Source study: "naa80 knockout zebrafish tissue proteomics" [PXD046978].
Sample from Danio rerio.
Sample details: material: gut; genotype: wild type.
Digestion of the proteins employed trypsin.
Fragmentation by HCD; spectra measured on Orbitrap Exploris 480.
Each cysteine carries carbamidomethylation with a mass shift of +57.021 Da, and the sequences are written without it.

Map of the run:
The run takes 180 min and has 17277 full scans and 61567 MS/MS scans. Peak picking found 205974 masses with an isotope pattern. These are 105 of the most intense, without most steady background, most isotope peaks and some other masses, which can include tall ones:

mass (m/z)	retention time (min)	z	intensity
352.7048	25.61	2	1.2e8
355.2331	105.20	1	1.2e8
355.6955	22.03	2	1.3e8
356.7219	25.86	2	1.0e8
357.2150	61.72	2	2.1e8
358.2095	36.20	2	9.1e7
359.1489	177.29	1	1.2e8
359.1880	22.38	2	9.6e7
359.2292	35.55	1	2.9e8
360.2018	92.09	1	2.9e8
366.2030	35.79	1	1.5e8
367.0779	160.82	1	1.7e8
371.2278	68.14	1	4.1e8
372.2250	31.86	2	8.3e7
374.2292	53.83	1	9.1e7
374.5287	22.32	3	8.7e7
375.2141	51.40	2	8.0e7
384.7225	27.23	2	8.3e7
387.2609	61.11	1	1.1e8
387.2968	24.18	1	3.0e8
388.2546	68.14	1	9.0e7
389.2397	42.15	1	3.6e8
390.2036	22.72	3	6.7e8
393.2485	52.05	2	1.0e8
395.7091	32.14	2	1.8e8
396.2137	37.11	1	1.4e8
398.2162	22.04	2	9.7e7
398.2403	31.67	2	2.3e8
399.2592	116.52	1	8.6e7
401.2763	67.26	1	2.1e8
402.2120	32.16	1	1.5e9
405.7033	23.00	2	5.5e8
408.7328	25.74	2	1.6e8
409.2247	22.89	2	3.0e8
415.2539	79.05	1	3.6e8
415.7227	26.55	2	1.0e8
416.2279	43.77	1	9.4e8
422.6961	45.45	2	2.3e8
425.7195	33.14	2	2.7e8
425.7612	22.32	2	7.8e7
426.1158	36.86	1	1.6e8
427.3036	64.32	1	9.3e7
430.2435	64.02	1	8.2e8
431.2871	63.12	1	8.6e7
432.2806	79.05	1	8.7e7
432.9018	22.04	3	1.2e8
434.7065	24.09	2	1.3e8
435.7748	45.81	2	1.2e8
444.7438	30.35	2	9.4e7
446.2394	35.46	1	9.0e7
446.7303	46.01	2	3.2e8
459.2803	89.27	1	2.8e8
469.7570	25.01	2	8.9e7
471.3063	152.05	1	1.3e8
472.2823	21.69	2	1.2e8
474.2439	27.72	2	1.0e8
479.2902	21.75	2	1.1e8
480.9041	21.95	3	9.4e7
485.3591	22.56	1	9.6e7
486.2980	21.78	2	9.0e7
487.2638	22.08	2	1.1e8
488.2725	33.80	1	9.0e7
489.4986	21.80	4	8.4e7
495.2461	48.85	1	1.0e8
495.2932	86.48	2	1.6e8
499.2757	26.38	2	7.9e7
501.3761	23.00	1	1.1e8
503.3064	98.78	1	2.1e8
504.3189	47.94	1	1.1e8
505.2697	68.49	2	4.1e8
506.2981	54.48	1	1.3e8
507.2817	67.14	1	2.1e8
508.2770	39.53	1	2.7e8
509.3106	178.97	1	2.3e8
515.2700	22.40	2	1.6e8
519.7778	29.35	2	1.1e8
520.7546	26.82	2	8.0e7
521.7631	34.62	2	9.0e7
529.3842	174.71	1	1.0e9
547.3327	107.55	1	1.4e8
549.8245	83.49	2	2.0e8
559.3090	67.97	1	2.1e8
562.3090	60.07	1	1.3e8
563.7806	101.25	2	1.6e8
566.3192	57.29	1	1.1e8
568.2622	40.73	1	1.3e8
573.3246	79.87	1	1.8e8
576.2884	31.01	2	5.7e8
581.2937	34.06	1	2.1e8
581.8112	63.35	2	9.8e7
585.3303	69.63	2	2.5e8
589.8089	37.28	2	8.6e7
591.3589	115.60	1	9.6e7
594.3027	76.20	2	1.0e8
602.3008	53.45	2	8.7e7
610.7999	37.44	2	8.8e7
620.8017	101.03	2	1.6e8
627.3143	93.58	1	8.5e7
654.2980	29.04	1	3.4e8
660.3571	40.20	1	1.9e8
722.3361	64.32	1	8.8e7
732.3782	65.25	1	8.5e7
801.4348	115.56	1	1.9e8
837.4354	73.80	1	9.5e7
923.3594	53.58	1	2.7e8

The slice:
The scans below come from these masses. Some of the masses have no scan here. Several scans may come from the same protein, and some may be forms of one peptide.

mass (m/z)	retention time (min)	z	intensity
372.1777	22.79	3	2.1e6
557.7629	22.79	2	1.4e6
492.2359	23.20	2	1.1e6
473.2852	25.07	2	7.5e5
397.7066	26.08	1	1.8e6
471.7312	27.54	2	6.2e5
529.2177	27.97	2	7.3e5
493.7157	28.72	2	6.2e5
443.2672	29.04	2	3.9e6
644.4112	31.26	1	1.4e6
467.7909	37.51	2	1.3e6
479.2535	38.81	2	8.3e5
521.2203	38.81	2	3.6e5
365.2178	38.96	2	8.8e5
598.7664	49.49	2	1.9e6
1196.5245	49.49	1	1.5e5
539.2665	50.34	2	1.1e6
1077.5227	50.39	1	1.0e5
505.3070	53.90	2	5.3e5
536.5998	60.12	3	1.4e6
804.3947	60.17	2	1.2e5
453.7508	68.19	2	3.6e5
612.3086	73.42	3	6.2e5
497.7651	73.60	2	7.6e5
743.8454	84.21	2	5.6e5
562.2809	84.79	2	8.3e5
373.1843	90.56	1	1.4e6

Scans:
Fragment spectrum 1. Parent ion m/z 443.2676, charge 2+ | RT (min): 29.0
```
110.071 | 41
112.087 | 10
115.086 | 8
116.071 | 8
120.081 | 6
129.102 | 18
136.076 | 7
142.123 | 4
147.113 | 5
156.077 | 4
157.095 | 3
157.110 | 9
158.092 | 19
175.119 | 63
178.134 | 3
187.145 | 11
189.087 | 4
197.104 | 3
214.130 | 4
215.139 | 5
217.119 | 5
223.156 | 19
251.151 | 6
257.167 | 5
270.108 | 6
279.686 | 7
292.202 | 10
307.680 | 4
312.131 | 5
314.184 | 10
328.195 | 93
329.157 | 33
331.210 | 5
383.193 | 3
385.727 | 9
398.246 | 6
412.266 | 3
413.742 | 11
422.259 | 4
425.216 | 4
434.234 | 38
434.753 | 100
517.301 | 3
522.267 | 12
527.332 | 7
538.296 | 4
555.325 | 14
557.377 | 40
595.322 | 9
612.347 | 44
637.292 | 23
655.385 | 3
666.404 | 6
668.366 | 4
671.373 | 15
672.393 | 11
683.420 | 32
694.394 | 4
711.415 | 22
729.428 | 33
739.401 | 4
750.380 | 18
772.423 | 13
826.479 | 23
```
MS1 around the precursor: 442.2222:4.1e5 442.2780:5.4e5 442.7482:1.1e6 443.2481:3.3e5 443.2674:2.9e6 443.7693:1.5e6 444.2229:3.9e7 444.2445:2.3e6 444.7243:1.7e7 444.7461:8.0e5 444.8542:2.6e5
Interpretation: RGDIIGVR (0.99)
From: Lysine--tRNA ligase isoform X1 (kars1, A0AC58FXH6)
Ion assignments: 112.087: R-NH3 immonium, 129.102: GV-CO internal, 157.095: GV internal, 157.110: y1-H2O, 158.092: y1-NH3, 175.119: y1, 197.104: b2-NH3, 214.130: b2, 312.131: b3-NH3, 314.184: y3-NH3, 328.195: y6-NH3²⁺, 329.157: b3, 331.210: y3, 425.216: b4-NH3, 434.753: precursor-NH3²⁺, 527.332: a5, 538.296: b5-NH3, 555.325: b5, 557.377: y5, 595.322: b6-NH3, 612.347: b6, 655.385: y6-NH3, 683.420: a7, 694.394: b7-NH3, 711.415: b7, 729.428: y7

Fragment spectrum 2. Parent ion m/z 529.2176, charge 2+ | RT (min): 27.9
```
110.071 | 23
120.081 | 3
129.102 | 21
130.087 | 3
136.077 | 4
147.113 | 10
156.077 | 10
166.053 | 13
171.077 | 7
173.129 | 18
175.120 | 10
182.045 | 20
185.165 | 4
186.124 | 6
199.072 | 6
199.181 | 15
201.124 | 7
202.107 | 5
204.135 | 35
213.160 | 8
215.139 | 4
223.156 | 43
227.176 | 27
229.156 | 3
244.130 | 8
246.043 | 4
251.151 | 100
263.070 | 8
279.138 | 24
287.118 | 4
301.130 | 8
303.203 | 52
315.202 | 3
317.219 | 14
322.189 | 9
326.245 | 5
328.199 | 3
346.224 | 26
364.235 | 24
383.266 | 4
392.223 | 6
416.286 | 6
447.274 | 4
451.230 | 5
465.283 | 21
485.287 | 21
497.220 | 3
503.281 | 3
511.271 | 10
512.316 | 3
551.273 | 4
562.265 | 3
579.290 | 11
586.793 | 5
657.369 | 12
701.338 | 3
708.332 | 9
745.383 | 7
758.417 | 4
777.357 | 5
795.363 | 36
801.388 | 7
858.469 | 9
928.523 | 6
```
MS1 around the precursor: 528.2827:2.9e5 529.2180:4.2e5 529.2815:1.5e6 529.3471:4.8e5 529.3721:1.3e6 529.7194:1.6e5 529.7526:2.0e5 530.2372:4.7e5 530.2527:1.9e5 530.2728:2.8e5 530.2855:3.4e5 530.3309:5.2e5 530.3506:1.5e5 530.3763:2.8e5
Interpretation: DM[+15.9949]SEQEFR (0.90)
From: Eukaryotic translation initiation factor 3 subunit L (eif3l, Q7T2A5)
Ion assignments: 120.081: F immonium, 175.120: y1, 199.072: b2-CH4SO, 263.070: b2, 322.189: y2, 451.230: y3, 497.220: precursor-CH4SO²⁺, 562.265: y4-NH3, 579.290: y4, 708.332: y5, 777.357: y6-H2O, 795.363: y6

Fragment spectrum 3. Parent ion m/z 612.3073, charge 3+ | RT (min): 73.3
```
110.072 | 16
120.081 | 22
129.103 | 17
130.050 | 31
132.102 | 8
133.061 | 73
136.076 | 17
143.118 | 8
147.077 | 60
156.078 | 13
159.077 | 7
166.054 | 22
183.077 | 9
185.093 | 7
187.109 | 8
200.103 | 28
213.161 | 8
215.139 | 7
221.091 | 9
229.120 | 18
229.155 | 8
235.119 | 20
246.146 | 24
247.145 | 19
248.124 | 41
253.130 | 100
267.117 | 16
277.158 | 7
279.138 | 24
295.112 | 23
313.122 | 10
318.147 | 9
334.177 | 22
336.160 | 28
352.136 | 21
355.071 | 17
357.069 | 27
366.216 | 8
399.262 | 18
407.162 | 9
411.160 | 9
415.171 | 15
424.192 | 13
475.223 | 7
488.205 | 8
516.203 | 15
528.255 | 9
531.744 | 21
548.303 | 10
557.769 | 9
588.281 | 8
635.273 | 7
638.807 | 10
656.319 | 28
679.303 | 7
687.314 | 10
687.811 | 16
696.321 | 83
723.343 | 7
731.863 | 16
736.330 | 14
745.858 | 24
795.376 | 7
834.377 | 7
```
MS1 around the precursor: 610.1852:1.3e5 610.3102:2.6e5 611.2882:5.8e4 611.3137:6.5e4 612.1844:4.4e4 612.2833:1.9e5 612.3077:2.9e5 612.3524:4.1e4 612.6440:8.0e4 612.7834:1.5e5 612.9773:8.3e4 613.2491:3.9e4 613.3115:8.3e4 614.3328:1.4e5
Interpretation: YNHLQPGDHLTDVVLN (0.99)
From: Lysine--tRNA ligase isoform X1 (kars1, A0AC58FXH6)
Ion assignments: 110.072: H immonium, 133.061: y1, 136.076: Y immonium, 229.120: y2-NH3, 246.146: y2, 415.171: b3, 528.255: b4, 531.744: b9²⁺, 588.281: b10²⁺, 638.807: b11²⁺, 656.319: b5, 687.314: b12-H2O²⁺, 687.811: b12-NH3²⁺, 696.321: b12²⁺, 736.330: b6-NH3, 745.858: b13²⁺, 795.376: b14²⁺

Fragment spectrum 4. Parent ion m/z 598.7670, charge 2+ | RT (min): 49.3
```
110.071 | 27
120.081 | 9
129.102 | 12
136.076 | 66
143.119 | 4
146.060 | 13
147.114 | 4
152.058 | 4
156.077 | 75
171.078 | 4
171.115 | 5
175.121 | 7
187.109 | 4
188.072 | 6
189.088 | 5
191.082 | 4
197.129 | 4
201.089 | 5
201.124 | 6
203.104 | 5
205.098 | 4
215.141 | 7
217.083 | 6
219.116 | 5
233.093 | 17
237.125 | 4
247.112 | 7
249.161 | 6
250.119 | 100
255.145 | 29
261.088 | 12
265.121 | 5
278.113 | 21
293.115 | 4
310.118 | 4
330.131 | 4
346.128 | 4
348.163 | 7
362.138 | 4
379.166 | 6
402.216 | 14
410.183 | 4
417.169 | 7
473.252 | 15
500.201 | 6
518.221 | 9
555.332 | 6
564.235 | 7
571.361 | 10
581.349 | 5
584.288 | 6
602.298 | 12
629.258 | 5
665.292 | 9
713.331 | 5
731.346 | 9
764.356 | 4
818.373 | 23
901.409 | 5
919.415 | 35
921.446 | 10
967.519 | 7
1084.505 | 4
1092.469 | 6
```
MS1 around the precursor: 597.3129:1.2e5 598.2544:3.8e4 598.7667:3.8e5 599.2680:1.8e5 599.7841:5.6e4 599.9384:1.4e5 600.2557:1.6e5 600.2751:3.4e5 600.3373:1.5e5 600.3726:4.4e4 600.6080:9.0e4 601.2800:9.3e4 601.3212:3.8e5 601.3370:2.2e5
Interpretation: NYTSEEAFVH (0.99)
From: Lysine--tRNA ligase isoform X1 (kars1, A0AC58FXH6)
Ion assignments: 110.071: H immonium, 120.081: F immonium, 136.076: Y immonium, 156.077: y1, 171.078: TS-H2O internal, 189.088: TS internal, 201.089: EA internal, 217.083: SE internal, 237.125: YT-CO internal, 250.119: a2, 255.145: y2, 261.088: b2-NH3, 265.121: YT internal, 278.113: b2, 330.131: EEA internal, 346.128: SEE internal, 362.138: b3-NH3, 379.166: b3, 402.216: y3, 473.252: y4, 584.288: y5-H2O, 602.298: y5, 713.331: y6-H2O, 731.346: y6, 818.373: y7, 901.409: y8-H2O, 919.415: y8

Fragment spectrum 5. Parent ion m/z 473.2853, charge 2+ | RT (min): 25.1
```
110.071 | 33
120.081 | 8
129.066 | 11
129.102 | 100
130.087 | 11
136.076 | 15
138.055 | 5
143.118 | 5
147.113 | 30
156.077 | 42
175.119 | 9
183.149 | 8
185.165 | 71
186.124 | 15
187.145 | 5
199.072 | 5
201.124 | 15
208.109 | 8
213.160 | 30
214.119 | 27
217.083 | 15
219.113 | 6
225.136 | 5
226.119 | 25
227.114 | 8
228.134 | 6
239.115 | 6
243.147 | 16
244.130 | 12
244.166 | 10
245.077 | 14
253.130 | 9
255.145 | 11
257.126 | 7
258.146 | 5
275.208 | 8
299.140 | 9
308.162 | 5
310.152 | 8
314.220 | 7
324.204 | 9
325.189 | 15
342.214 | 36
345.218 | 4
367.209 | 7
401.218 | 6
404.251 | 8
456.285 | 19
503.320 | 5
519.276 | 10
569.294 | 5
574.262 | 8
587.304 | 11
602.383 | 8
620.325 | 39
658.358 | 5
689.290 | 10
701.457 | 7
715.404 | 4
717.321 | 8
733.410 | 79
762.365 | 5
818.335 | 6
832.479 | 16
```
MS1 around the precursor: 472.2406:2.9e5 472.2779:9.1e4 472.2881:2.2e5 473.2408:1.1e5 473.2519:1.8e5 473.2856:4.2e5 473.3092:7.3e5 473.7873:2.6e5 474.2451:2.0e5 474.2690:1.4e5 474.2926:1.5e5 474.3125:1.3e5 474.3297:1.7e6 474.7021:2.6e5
Interpretation: LVITDKEK (0.99)
From: Large ribosomal subunit protein eL38 (rpl38, Q6DGL9)
Ion assignments: 129.102: y1-H2O, 130.087: y1-NH3, 147.113: y1, 185.165: a2, 213.160: b2, 258.146: y2-H2O, 367.209: y6²⁺, 404.251: y3, 519.276: y4, 620.325: y5, 715.404: y6-H2O, 733.410: y6, 832.479: y7

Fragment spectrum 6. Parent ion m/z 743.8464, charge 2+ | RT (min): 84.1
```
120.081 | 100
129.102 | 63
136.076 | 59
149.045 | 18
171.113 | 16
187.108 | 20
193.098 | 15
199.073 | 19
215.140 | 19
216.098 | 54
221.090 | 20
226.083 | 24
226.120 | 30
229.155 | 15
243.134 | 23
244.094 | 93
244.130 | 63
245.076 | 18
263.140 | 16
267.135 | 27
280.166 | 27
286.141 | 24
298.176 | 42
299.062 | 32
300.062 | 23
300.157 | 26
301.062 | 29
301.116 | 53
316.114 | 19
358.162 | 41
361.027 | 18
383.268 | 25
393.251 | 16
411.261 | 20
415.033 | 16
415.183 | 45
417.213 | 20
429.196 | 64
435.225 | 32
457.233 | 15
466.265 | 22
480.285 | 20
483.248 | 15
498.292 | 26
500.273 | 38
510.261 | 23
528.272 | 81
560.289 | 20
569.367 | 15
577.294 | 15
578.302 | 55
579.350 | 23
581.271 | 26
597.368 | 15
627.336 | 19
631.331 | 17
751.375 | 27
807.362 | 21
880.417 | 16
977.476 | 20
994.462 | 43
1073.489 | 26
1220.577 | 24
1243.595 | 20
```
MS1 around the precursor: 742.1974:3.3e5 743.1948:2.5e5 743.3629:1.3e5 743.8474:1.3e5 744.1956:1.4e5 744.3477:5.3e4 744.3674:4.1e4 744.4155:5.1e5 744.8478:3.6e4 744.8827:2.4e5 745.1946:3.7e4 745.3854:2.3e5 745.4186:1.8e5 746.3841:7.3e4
Interpretation: NEGIDLTHNPEFT (0.99)
From: Lysine--tRNA ligase isoform X1 (kars1, A0AC58FXH6)
Ion assignments: 120.081: F immonium, 216.098: a2, 226.083: b2-H2O, 244.094: b2, 267.135: y2, 286.141: GID internal, 300.157: EGI internal, 301.116: b3, 415.183: EGID internal, 880.417: b8, 994.462: b9, 1073.489: y9, 1243.595: y11

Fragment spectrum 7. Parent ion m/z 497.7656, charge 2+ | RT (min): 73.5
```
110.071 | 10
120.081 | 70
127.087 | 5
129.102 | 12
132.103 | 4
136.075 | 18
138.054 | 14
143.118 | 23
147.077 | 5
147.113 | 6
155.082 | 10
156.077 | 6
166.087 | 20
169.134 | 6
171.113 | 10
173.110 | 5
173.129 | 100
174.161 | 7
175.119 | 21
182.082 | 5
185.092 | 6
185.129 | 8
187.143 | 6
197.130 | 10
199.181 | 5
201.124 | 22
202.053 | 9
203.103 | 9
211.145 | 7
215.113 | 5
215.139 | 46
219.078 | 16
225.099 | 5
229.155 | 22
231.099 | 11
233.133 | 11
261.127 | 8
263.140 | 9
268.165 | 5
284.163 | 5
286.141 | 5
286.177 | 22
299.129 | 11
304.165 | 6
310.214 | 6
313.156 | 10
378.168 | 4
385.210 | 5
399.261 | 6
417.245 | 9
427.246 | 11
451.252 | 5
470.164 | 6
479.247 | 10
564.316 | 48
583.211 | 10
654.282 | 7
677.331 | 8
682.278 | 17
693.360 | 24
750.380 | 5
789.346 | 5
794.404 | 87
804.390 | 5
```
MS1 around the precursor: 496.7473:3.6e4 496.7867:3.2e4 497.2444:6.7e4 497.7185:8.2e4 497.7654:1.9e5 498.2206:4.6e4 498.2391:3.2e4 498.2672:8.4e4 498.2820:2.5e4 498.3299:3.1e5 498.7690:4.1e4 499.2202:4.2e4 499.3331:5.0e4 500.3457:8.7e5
Interpretation: SLTEFIER (0.99)
From: Lysine--tRNA ligase isoform X1 (kars1, A0AC58FXH6)
Ion assignments: 120.081: F immonium, 173.129: a2, 175.119: y1, 187.143: LT-CO internal, 197.130: LT-H2O internal, 201.124: b2, 203.103: TE-CO internal, 215.139: LT internal, 231.099: TE internal, 284.163: b3-H2O, 304.165: y2, 378.168: TEF internal, 417.245: y3, 564.316: y4, 693.360: y5, 794.404: y6

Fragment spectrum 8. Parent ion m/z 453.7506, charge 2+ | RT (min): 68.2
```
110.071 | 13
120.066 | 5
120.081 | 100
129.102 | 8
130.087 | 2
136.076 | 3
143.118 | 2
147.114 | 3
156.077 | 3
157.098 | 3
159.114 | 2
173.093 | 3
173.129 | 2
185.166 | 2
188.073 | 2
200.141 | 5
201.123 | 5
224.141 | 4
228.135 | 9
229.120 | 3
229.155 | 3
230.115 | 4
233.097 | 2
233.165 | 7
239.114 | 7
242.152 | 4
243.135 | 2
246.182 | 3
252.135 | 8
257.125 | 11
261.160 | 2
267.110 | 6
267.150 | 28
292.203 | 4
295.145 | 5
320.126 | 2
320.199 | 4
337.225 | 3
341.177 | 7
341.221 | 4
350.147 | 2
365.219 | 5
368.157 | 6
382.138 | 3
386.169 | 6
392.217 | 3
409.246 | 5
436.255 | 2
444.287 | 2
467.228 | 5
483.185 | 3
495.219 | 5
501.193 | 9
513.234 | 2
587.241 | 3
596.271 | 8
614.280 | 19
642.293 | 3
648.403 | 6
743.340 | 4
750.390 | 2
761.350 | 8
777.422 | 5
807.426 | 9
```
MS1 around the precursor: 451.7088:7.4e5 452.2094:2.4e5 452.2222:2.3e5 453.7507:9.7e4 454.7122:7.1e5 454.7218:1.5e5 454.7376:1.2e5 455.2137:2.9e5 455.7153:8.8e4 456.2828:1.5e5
Interpretation: VGDFLEVK (0.50)
From: Lysine--tRNA ligase isoform X1 (kars1, A0AC58FXH6), if the peptide is right
Ion assignments: 120.081: F immonium, 129.102: a2, 130.087: y1-NH3, 147.114: y1, 157.098: b2, 229.155: y2-NH3, 246.182: y2, 320.126: GDF internal, 807.426: y7

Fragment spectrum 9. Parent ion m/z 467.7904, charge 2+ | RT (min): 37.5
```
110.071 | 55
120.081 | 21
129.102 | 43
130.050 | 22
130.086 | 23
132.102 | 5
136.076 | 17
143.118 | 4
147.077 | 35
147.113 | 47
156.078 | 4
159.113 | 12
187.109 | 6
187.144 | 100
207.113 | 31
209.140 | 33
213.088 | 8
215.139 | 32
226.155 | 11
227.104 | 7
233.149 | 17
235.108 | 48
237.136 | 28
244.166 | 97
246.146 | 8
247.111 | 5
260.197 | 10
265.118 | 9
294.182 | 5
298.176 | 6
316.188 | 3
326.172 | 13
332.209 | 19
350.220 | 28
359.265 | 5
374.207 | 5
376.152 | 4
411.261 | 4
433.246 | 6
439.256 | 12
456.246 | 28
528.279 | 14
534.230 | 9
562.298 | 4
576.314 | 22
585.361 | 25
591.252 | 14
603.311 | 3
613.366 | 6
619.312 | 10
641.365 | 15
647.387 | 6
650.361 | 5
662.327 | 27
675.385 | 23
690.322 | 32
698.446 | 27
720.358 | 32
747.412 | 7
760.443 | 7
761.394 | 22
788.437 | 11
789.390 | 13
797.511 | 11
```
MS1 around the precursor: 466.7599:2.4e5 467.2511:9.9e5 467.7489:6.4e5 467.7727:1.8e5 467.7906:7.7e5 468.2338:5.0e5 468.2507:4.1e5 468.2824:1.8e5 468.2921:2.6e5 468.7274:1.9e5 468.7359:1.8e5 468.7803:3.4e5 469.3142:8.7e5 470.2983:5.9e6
Interpretation: HVIPEVIK (0.99)
From: Eukaryotic translation initiation factor 3 subunit L (eif3l, Q7T2A5)
Ion assignments: 110.071: H immonium, 129.102: y1-H2O, 130.086: y1-NH3, 147.113: y1, 209.140: a2, 237.136: b2, 260.197: y2, 326.172: PEV internal, 332.209: b3-H2O, 350.220: b3, 359.265: y3, 439.256: VIPE internal, 576.314: b5, 585.361: y5, 647.387: a6, 675.385: b6, 698.446: y6, 797.511: y7

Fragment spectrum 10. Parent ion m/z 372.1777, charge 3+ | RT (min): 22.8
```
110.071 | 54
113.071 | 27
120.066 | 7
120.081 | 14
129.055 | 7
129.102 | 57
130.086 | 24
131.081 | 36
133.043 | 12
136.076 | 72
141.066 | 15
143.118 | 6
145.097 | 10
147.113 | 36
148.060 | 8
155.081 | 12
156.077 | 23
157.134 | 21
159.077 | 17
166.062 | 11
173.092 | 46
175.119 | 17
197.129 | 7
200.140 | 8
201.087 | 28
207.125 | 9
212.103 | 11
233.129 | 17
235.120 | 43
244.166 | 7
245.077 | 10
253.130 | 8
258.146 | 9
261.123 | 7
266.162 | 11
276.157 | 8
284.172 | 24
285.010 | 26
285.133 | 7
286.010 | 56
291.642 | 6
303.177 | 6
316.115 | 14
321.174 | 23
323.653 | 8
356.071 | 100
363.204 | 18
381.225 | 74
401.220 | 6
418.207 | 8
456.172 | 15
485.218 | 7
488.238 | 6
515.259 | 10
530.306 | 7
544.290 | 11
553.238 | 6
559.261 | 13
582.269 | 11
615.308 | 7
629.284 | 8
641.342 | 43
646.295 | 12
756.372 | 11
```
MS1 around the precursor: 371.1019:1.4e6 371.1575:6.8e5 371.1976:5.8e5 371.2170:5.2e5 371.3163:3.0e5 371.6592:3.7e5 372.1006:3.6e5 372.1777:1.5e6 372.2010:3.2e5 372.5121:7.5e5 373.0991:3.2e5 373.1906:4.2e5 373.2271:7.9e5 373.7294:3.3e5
Interpretation: GTAEDPYPHK (0.99)
From: Lysine--tRNA ligase isoform X1 (kars1, A0AC58FXH6)
Ion assignments: 110.071: H immonium, 129.102: y1-H2O, 130.086: y1-NH3, 131.081: a2, 136.076: Y immonium, 141.066: b2-H2O, 147.113: y1, 159.077: b2, 212.103: b3-H2O, 266.162: y2-H2O, 284.172: y2, 316.115: AED internal, 321.174: y5²⁺, 381.225: y3, 456.172: b5-H2O, 544.290: y4, 641.342: y5, 756.372: y6

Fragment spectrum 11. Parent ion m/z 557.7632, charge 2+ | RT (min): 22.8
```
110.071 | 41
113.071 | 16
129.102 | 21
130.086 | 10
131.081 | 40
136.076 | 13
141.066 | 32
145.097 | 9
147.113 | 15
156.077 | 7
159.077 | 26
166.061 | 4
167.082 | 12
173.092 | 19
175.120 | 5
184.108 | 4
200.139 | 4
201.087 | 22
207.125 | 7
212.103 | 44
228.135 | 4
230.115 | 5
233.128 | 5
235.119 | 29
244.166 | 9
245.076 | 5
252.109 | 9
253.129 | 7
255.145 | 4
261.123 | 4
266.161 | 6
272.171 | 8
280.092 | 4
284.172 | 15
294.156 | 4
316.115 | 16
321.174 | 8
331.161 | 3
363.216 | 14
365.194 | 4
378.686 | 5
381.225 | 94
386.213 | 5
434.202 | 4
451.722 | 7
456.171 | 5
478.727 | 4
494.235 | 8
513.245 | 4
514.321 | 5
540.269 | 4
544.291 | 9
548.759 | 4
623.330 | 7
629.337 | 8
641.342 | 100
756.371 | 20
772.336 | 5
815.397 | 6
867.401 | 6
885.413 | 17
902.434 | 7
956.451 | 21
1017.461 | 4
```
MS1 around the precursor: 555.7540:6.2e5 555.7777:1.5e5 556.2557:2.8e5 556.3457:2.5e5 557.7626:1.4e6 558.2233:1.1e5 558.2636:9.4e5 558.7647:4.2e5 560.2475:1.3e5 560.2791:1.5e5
The same neutral mass as scan 10, in a different charge state and at about the same time. The peaks in common include that scan's b2, y1, y2, y3, y4, y5, y5²⁺ and y6.
Interpretation: GTAEDPYPHK (0.99)
From: Lysine--tRNA ligase isoform X1 (kars1, A0AC58FXH6)
Ion assignments: 110.071: H immonium, 129.102: y1-H2O, 130.086: y1-NH3, 131.081: a2, 136.076: Y immonium, 141.066: b2-H2O, 145.097: TA-CO internal, 147.113: y1, 159.077: b2, 173.092: TA internal, 201.087: AE internal, 207.125: PH-CO internal, 212.103: b3-H2O, 230.115: b3, 233.128: PY-CO internal, 235.119: PH internal, 245.076: ED internal, 261.123: PY internal, 266.161: y2-H2O, 284.172: y2, 316.115: AED internal, 321.174: y5²⁺, 363.216: y3-H2O, 378.686: y6²⁺, 381.225: y3, 434.202: y7-H2O²⁺, 456.171: b5-H2O, 478.727: y8²⁺, 544.291: y4, 548.759: precursor-H2O²⁺, 641.342: y5, 756.371: y6, 867.401: y7-H2O, 885.413: y7, 956.451: y8

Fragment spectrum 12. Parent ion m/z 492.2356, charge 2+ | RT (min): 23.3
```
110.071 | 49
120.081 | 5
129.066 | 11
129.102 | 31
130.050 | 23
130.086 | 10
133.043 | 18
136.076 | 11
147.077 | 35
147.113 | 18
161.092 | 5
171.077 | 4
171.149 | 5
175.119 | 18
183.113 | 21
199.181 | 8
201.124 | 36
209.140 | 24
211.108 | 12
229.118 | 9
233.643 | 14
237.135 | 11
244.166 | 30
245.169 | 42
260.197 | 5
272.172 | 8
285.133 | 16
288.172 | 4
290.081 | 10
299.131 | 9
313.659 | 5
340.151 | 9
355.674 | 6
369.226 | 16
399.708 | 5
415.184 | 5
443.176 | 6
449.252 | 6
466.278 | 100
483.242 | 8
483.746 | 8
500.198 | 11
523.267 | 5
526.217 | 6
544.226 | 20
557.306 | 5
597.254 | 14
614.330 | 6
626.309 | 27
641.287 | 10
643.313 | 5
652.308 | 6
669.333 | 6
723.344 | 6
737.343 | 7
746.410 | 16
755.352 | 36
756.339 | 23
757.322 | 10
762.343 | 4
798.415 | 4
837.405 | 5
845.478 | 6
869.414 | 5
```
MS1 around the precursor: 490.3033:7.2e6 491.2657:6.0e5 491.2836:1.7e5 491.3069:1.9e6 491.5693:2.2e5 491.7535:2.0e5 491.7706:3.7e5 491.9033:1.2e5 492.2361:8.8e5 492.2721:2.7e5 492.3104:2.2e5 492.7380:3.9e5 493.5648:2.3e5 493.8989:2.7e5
Interpretation: EVECPPPR (0.99)
From: Lysine--tRNA ligase isoform X1 (kars1, A0AC58FXH6)
Ion assignments: 133.043: C(cam) immonium, 175.119: y1, 201.124: a2, 211.108: b2-H2O, 229.118: b2, 233.643: y4²⁺, 272.172: y2, 313.659: y5²⁺, 340.151: b3-H2O, 369.226: y3, 449.252: y4-NH3, 466.278: y4, 626.309: y5, 737.343: y6-H2O, 755.352: y6

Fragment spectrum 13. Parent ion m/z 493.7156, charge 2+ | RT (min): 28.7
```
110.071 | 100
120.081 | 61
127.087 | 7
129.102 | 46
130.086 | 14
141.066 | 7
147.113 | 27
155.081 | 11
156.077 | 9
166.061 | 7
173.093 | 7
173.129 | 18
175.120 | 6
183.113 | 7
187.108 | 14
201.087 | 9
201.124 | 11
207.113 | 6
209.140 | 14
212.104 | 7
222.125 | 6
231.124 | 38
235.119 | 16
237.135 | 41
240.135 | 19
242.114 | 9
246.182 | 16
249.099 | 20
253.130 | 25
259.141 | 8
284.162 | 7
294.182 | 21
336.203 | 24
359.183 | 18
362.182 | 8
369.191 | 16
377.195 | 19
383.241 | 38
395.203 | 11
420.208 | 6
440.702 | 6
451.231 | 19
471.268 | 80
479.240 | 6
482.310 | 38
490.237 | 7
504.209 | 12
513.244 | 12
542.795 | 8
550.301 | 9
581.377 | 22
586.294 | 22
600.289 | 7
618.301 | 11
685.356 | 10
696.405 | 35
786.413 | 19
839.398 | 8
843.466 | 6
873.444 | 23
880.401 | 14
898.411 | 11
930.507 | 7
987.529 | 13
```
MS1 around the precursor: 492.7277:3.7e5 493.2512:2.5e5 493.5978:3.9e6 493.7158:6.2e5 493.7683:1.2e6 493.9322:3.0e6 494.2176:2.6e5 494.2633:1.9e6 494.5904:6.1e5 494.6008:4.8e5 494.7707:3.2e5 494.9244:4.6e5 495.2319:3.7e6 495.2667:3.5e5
Interpretation: GTAEDPYPH (0.50)
From: Lysine--tRNA ligase isoform X1 (kars1, A0AC58FXH6), if the peptide is right
Ion assignments: 110.071: H immonium, 141.066: b2-H2O, 156.077: y1, 212.104: b3-H2O, 235.119: y2-H2O, 253.130: y2, 513.244: y4

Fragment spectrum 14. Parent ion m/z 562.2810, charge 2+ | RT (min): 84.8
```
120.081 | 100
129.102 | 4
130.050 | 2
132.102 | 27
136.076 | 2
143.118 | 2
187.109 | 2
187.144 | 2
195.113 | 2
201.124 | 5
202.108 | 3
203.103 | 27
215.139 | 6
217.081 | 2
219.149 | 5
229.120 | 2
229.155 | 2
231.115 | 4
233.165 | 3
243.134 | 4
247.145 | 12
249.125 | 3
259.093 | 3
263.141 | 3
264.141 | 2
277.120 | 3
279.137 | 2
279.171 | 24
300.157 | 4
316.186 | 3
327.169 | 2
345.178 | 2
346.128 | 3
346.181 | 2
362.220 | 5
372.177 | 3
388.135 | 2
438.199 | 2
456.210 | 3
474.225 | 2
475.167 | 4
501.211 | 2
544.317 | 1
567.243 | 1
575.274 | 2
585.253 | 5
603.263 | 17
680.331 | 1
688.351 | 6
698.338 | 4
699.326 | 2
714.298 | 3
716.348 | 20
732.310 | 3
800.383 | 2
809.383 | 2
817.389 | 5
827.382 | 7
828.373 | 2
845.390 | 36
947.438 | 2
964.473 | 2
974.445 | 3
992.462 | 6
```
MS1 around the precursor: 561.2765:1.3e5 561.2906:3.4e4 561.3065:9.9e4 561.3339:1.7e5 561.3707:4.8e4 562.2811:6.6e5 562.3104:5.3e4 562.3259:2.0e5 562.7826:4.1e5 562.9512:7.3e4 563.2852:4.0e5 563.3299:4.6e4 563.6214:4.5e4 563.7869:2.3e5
Interpretation: KSEEEIEFL (0.99)
From: Eukaryotic translation initiation factor 3 subunit L (eif3l, Q7T2A5)
Ion assignments: 120.081: F immonium, 132.102: y1, 215.139: EI-CO internal, 217.081: SE internal, 243.134: EI internal, 249.125: EF-CO internal, 259.093: EE internal, 277.120: EF internal, 279.171: y2, 327.169: b3-H2O, 345.178: b3, 346.128: SEE internal, 372.177: EEI internal, 388.135: EEE internal, 456.210: b4-H2O, 474.225: b4, 475.167: SEEE internal, 585.253: b5-H2O, 603.263: b5, 688.351: a6, 698.338: b6-H2O, 699.326: b6-NH3, 716.348: b6, 827.382: b7-H2O, 845.390: b7, 974.445: b8-H2O, 992.462: b8

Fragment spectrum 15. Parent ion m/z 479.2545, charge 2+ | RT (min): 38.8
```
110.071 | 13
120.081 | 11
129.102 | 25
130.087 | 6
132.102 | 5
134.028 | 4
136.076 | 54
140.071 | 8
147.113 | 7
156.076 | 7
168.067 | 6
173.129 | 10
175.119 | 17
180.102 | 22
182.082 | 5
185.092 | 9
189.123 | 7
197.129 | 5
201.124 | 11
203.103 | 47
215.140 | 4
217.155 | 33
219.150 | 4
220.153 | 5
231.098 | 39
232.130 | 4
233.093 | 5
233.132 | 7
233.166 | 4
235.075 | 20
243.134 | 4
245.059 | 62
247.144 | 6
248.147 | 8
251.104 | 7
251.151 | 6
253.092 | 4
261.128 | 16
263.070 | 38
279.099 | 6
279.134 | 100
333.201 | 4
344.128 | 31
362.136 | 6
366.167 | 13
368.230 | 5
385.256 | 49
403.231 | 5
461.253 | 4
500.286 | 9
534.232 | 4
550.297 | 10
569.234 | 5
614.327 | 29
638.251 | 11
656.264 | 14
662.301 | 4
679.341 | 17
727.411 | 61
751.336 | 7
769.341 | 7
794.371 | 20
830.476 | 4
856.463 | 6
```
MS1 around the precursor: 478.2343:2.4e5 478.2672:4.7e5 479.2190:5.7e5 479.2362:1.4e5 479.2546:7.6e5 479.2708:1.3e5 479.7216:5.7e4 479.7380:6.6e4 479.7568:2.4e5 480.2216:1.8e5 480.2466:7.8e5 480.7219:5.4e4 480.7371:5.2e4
Interpretation: TELNDPIR (0.99)
From: Lysine--tRNA ligase isoform X1 (kars1, A0AC58FXH6)
Ion assignments: 175.119: y1, 203.103: a2, 231.098: b2, 368.230: y3-NH3, 385.256: y3, 500.286: y4, 614.327: y5, 727.411: y6

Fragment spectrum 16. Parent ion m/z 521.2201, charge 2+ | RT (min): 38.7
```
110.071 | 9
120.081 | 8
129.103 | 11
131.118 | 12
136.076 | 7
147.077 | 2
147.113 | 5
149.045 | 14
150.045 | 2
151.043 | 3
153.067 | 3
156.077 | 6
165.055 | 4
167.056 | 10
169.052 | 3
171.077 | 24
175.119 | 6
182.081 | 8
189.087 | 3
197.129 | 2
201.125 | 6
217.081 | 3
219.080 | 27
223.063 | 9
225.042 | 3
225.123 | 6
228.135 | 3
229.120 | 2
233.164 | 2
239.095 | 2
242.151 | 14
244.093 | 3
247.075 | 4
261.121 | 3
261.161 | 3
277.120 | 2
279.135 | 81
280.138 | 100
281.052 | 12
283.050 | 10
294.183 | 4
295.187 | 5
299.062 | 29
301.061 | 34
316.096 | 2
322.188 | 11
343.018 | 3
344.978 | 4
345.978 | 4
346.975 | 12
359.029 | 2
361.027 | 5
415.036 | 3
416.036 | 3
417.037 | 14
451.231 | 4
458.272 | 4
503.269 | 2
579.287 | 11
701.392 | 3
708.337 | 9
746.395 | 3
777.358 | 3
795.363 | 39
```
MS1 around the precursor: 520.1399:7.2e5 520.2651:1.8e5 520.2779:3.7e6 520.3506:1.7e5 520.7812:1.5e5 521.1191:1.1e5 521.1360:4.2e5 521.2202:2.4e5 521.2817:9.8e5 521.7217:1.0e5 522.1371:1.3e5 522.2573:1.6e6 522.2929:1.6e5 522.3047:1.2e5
Compared with scan 2, the neutral mass is about 15.99 Da lighter. Shared peaks include that scan's y1, y2, y3, y4, y5 and y6. Shifted by that mass: scan 2's b2 to 247.075.
Interpretation: DMSEQEFR (0.99)
From: Eukaryotic translation initiation factor 3 subunit L (eif3l, Q7T2A5)
Ion assignments: 120.081: F immonium, 175.119: y1, 219.080: a2, 247.075: b2, 316.096: b3-H2O, 322.188: y2, 451.231: y3, 579.287: y4, 708.337: y5, 777.358: y6-H2O, 795.363: y6

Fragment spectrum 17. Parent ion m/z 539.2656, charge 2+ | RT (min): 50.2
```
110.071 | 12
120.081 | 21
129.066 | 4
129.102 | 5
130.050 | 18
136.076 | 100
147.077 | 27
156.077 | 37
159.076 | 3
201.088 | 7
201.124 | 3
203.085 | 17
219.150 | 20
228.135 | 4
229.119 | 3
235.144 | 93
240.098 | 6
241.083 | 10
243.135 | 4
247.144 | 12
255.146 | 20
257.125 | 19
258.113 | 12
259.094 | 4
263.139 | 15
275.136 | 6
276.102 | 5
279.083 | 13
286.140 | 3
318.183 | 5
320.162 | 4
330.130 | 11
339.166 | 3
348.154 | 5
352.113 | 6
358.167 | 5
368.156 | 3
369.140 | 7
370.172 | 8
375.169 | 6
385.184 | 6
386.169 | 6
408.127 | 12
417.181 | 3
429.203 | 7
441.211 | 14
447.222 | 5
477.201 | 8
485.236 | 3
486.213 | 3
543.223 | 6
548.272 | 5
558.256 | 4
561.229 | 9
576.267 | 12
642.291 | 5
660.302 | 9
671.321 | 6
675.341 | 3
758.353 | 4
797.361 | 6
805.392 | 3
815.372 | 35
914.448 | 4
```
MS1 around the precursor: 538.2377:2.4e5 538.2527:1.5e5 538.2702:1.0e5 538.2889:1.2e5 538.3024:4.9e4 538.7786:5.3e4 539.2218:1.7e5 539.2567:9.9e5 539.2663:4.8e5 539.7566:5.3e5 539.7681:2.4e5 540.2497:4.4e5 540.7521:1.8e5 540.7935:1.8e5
Interpretation: VFAEEVQQQ (0.99)
From: Eukaryotic translation initiation factor 3 subunit L (eif3l, Q7T2A5)
Ion assignments: 120.081: F immonium, 129.066: y1-H2O, 130.050: y1-NH3, 147.077: y1, 219.150: a2, 247.144: b2, 257.125: y2-H2O, 258.113: y2-NH3, 275.136: y2, 318.183: b3, 330.130: AEE internal, 348.154: FAE internal, 385.184: y3-H2O, 386.169: y3-NH3, 447.222: b4, 477.201: FAEE internal, 485.236: y4-NH3, 548.272: a5, 558.256: b5-H2O, 576.267: b5, 675.341: b6

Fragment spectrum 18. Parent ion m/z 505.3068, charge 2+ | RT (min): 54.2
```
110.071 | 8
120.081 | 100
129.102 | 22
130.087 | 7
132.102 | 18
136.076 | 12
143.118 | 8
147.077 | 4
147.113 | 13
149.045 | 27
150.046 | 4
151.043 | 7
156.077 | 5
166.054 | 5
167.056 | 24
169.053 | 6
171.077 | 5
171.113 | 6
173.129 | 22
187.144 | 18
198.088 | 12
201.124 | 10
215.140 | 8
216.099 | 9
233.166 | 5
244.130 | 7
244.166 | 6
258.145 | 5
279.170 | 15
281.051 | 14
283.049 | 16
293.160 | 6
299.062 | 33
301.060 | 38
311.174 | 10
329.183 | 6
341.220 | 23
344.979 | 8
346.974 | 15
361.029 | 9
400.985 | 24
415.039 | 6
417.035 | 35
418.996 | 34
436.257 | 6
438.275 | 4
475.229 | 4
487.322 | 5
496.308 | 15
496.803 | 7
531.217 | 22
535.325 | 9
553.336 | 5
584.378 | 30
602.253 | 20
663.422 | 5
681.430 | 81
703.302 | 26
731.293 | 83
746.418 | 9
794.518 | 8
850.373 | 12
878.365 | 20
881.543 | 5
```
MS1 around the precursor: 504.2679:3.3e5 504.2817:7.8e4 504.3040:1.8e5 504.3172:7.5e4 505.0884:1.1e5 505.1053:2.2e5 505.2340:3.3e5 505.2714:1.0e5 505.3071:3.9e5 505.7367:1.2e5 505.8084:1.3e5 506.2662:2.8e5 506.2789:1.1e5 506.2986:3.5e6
Interpretation: QSLPPGLAVK (0.99)
From: Large ribosomal subunit protein eL38 (rpl38, Q6DGL9)
Ion assignments: 129.102: y1-H2O, 130.087: y1-NH3, 147.113: y1, 198.088: b2-H2O, 216.099: b2, 244.166: y5²⁺, 311.174: b3-H2O, 329.183: b3, 341.220: y7²⁺, 436.257: PPGLA internal, 438.275: PGLAV internal, 487.322: y5, 535.325: PPGLAV internal, 584.378: y6, 681.430: y7, 746.418: b8-H2O, 794.518: y8, 881.543: y9

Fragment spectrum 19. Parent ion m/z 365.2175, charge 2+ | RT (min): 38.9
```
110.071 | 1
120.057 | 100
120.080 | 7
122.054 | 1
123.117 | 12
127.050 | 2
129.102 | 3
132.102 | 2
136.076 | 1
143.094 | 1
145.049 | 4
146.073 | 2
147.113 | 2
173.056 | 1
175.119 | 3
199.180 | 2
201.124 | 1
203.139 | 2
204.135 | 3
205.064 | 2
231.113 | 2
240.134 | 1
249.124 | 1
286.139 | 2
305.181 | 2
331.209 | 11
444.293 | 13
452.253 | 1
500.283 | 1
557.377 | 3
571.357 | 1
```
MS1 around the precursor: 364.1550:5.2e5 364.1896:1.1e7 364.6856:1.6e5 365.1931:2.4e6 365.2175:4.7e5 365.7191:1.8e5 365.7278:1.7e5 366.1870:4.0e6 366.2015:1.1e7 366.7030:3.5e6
Against scan 1, the neutral mass is about 156.10 Da lighter. Shared peaks include that scan's y1, y3 and y5. Shifted by that mass: that scan's b3 to 173.056 (b2 here).
Interpretation: GDIIGVR (0.95)
From: Lysine--tRNA ligase isoform X1 (kars1, A0AC58FXH6)
Ion assignments: 173.056: b2, 175.119: y1, 286.139: b3, 331.209: y3, 444.293: y4, 557.377: y5

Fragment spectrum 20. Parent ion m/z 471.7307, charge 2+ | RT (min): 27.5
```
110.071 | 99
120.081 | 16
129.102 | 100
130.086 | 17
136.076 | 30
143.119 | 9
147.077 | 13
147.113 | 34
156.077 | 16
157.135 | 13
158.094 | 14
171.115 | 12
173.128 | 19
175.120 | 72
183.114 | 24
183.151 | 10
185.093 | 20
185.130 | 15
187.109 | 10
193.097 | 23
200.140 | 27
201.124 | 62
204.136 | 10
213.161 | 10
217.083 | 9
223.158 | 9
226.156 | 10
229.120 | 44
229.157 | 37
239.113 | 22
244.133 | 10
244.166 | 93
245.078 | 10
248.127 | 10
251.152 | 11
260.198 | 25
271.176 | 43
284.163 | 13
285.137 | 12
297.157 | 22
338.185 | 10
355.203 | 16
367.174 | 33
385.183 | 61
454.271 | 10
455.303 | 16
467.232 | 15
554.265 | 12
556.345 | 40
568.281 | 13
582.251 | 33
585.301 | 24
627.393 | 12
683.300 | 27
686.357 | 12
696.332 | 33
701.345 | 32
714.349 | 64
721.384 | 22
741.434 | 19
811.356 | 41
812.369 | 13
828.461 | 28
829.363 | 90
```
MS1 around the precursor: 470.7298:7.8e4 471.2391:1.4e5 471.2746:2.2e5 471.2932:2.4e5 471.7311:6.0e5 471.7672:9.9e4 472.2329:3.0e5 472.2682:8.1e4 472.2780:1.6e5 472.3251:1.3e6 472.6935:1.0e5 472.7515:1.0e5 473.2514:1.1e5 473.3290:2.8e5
Interpretation: IDESIHTQ (0.99)
From: Eukaryotic translation initiation factor 3 subunit L (eif3l, Q7T2A5)
Ion assignments: 110.071: H immonium, 147.077: y1, 201.124: a2, 229.120: b2, 248.127: y2, 338.185: SIH internal, 367.174: y3-H2O, 385.183: y3, 568.281: y5-NH3, 585.301: y5, 696.332: y6-H2O, 714.349: y6, 811.356: y7-H2O, 829.363: y7

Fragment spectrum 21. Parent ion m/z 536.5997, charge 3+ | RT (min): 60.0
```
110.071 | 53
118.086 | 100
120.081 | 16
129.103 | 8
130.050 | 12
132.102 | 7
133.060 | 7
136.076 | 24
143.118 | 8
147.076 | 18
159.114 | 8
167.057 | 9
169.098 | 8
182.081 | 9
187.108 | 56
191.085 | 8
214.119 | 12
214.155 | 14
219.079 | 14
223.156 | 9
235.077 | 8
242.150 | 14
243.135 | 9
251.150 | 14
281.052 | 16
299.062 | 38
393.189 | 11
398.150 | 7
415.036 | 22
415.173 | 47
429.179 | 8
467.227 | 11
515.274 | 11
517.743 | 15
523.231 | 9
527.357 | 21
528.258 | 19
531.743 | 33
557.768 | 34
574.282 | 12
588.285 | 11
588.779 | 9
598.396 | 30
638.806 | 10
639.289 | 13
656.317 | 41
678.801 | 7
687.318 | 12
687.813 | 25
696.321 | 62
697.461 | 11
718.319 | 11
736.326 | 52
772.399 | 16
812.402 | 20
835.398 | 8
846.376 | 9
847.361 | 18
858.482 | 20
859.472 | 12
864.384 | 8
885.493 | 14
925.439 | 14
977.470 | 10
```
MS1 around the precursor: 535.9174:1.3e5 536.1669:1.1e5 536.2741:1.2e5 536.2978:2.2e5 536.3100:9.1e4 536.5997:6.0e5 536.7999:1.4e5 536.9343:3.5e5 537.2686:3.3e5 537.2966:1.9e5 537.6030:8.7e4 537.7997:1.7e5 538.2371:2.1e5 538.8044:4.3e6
Compared with scan 3, this peptide measures about 227.12 Da lighter. Recurring here: scan 3's b3, b4, b5, b9²⁺, b10²⁺, b11²⁺ and b12²⁺.
Interpretation: YNHLQPGDHLTDVV (0.99)
From: Lysine--tRNA ligase isoform X1 (kars1, A0AC58FXH6)
Ion assignments: 110.071: H immonium, 118.086: y1, 136.076: Y immonium, 398.150: b3-NH3, 415.173: b3, 467.227: DHLT internal, 523.231: b9-NH3²⁺, 528.258: b4, 531.743: b9²⁺, 588.285: b10²⁺, 638.806: b11²⁺, 639.289: b5-NH3, 656.317: b5, 687.318: b12-H2O²⁺, 687.813: b12-NH3²⁺, 696.321: b12²⁺

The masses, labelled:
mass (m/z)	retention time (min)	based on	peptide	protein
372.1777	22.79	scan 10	GTAEDPYPHK	kars1
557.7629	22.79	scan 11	GTAEDPYPHK	kars1
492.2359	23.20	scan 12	EVECPPPR	kars1
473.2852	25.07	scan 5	LVITDKEK	rpl38
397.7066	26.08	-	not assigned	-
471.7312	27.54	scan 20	IDESIHTQ	eif3l
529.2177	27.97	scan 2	DM[+15.9949]SEQEFR	eif3l
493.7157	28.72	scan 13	GTAEDPYPH (only a guess)	kars1, if the peptide is right
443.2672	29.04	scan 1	RGDIIGVR	kars1
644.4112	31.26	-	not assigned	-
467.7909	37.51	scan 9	HVIPEVIK	eif3l
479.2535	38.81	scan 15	TELNDPIR	kars1
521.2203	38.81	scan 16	DMSEQEFR	eif3l
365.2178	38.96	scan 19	GDIIGVR	kars1
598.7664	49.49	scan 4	NYTSEEAFVH	kars1
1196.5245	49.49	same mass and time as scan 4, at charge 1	NYTSEEAFVH	kars1
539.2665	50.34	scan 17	VFAEEVQQQ	eif3l
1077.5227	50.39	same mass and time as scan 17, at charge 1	VFAEEVQQQ	eif3l
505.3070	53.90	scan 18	QSLPPGLAVK	rpl38
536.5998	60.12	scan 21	YNHLQPGDHLTDVV	kars1
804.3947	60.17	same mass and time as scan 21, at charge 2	YNHLQPGDHLTDVV	kars1
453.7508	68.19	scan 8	VGDFLEVK (only a guess)	kars1, if the peptide is right
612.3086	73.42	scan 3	YNHLQPGDHLTDVVLN	kars1
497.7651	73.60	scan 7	SLTEFIER	kars1
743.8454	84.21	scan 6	NEGIDLTHNPEFT	kars1
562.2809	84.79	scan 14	KSEEEIEFL	eif3l
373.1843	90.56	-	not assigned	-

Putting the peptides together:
- Scans 1, 3, 4, 6, 7, 10, 11, 12, 15, 19 and 21: 10 peptides of Lysine--tRNA ligase isoform X1 (kars1, A0AC58FXH6). These scans cover residues 102-111, 117-140, 175-184, 191-198, 337-349, 444-451 and 513-520 of its 602 residues. Scans 8 and 13 may belong here too.
- Scans 2, 9, 14, 16, 17 and 20: 5 peptides of Eukaryotic translation initiation factor 3 subunit L (eif3l, Q7T2A5). These scans cover residues 45-52, 206-214, 381-388, 445-453 and 479-486 of its 576 residues.
- Scans 5 and 18: 2 peptides of Large ribosomal subunit protein eL38 (rpl38, Q6DGL9). These scans cover residues 45-52 and 58-67 of its 70 residues.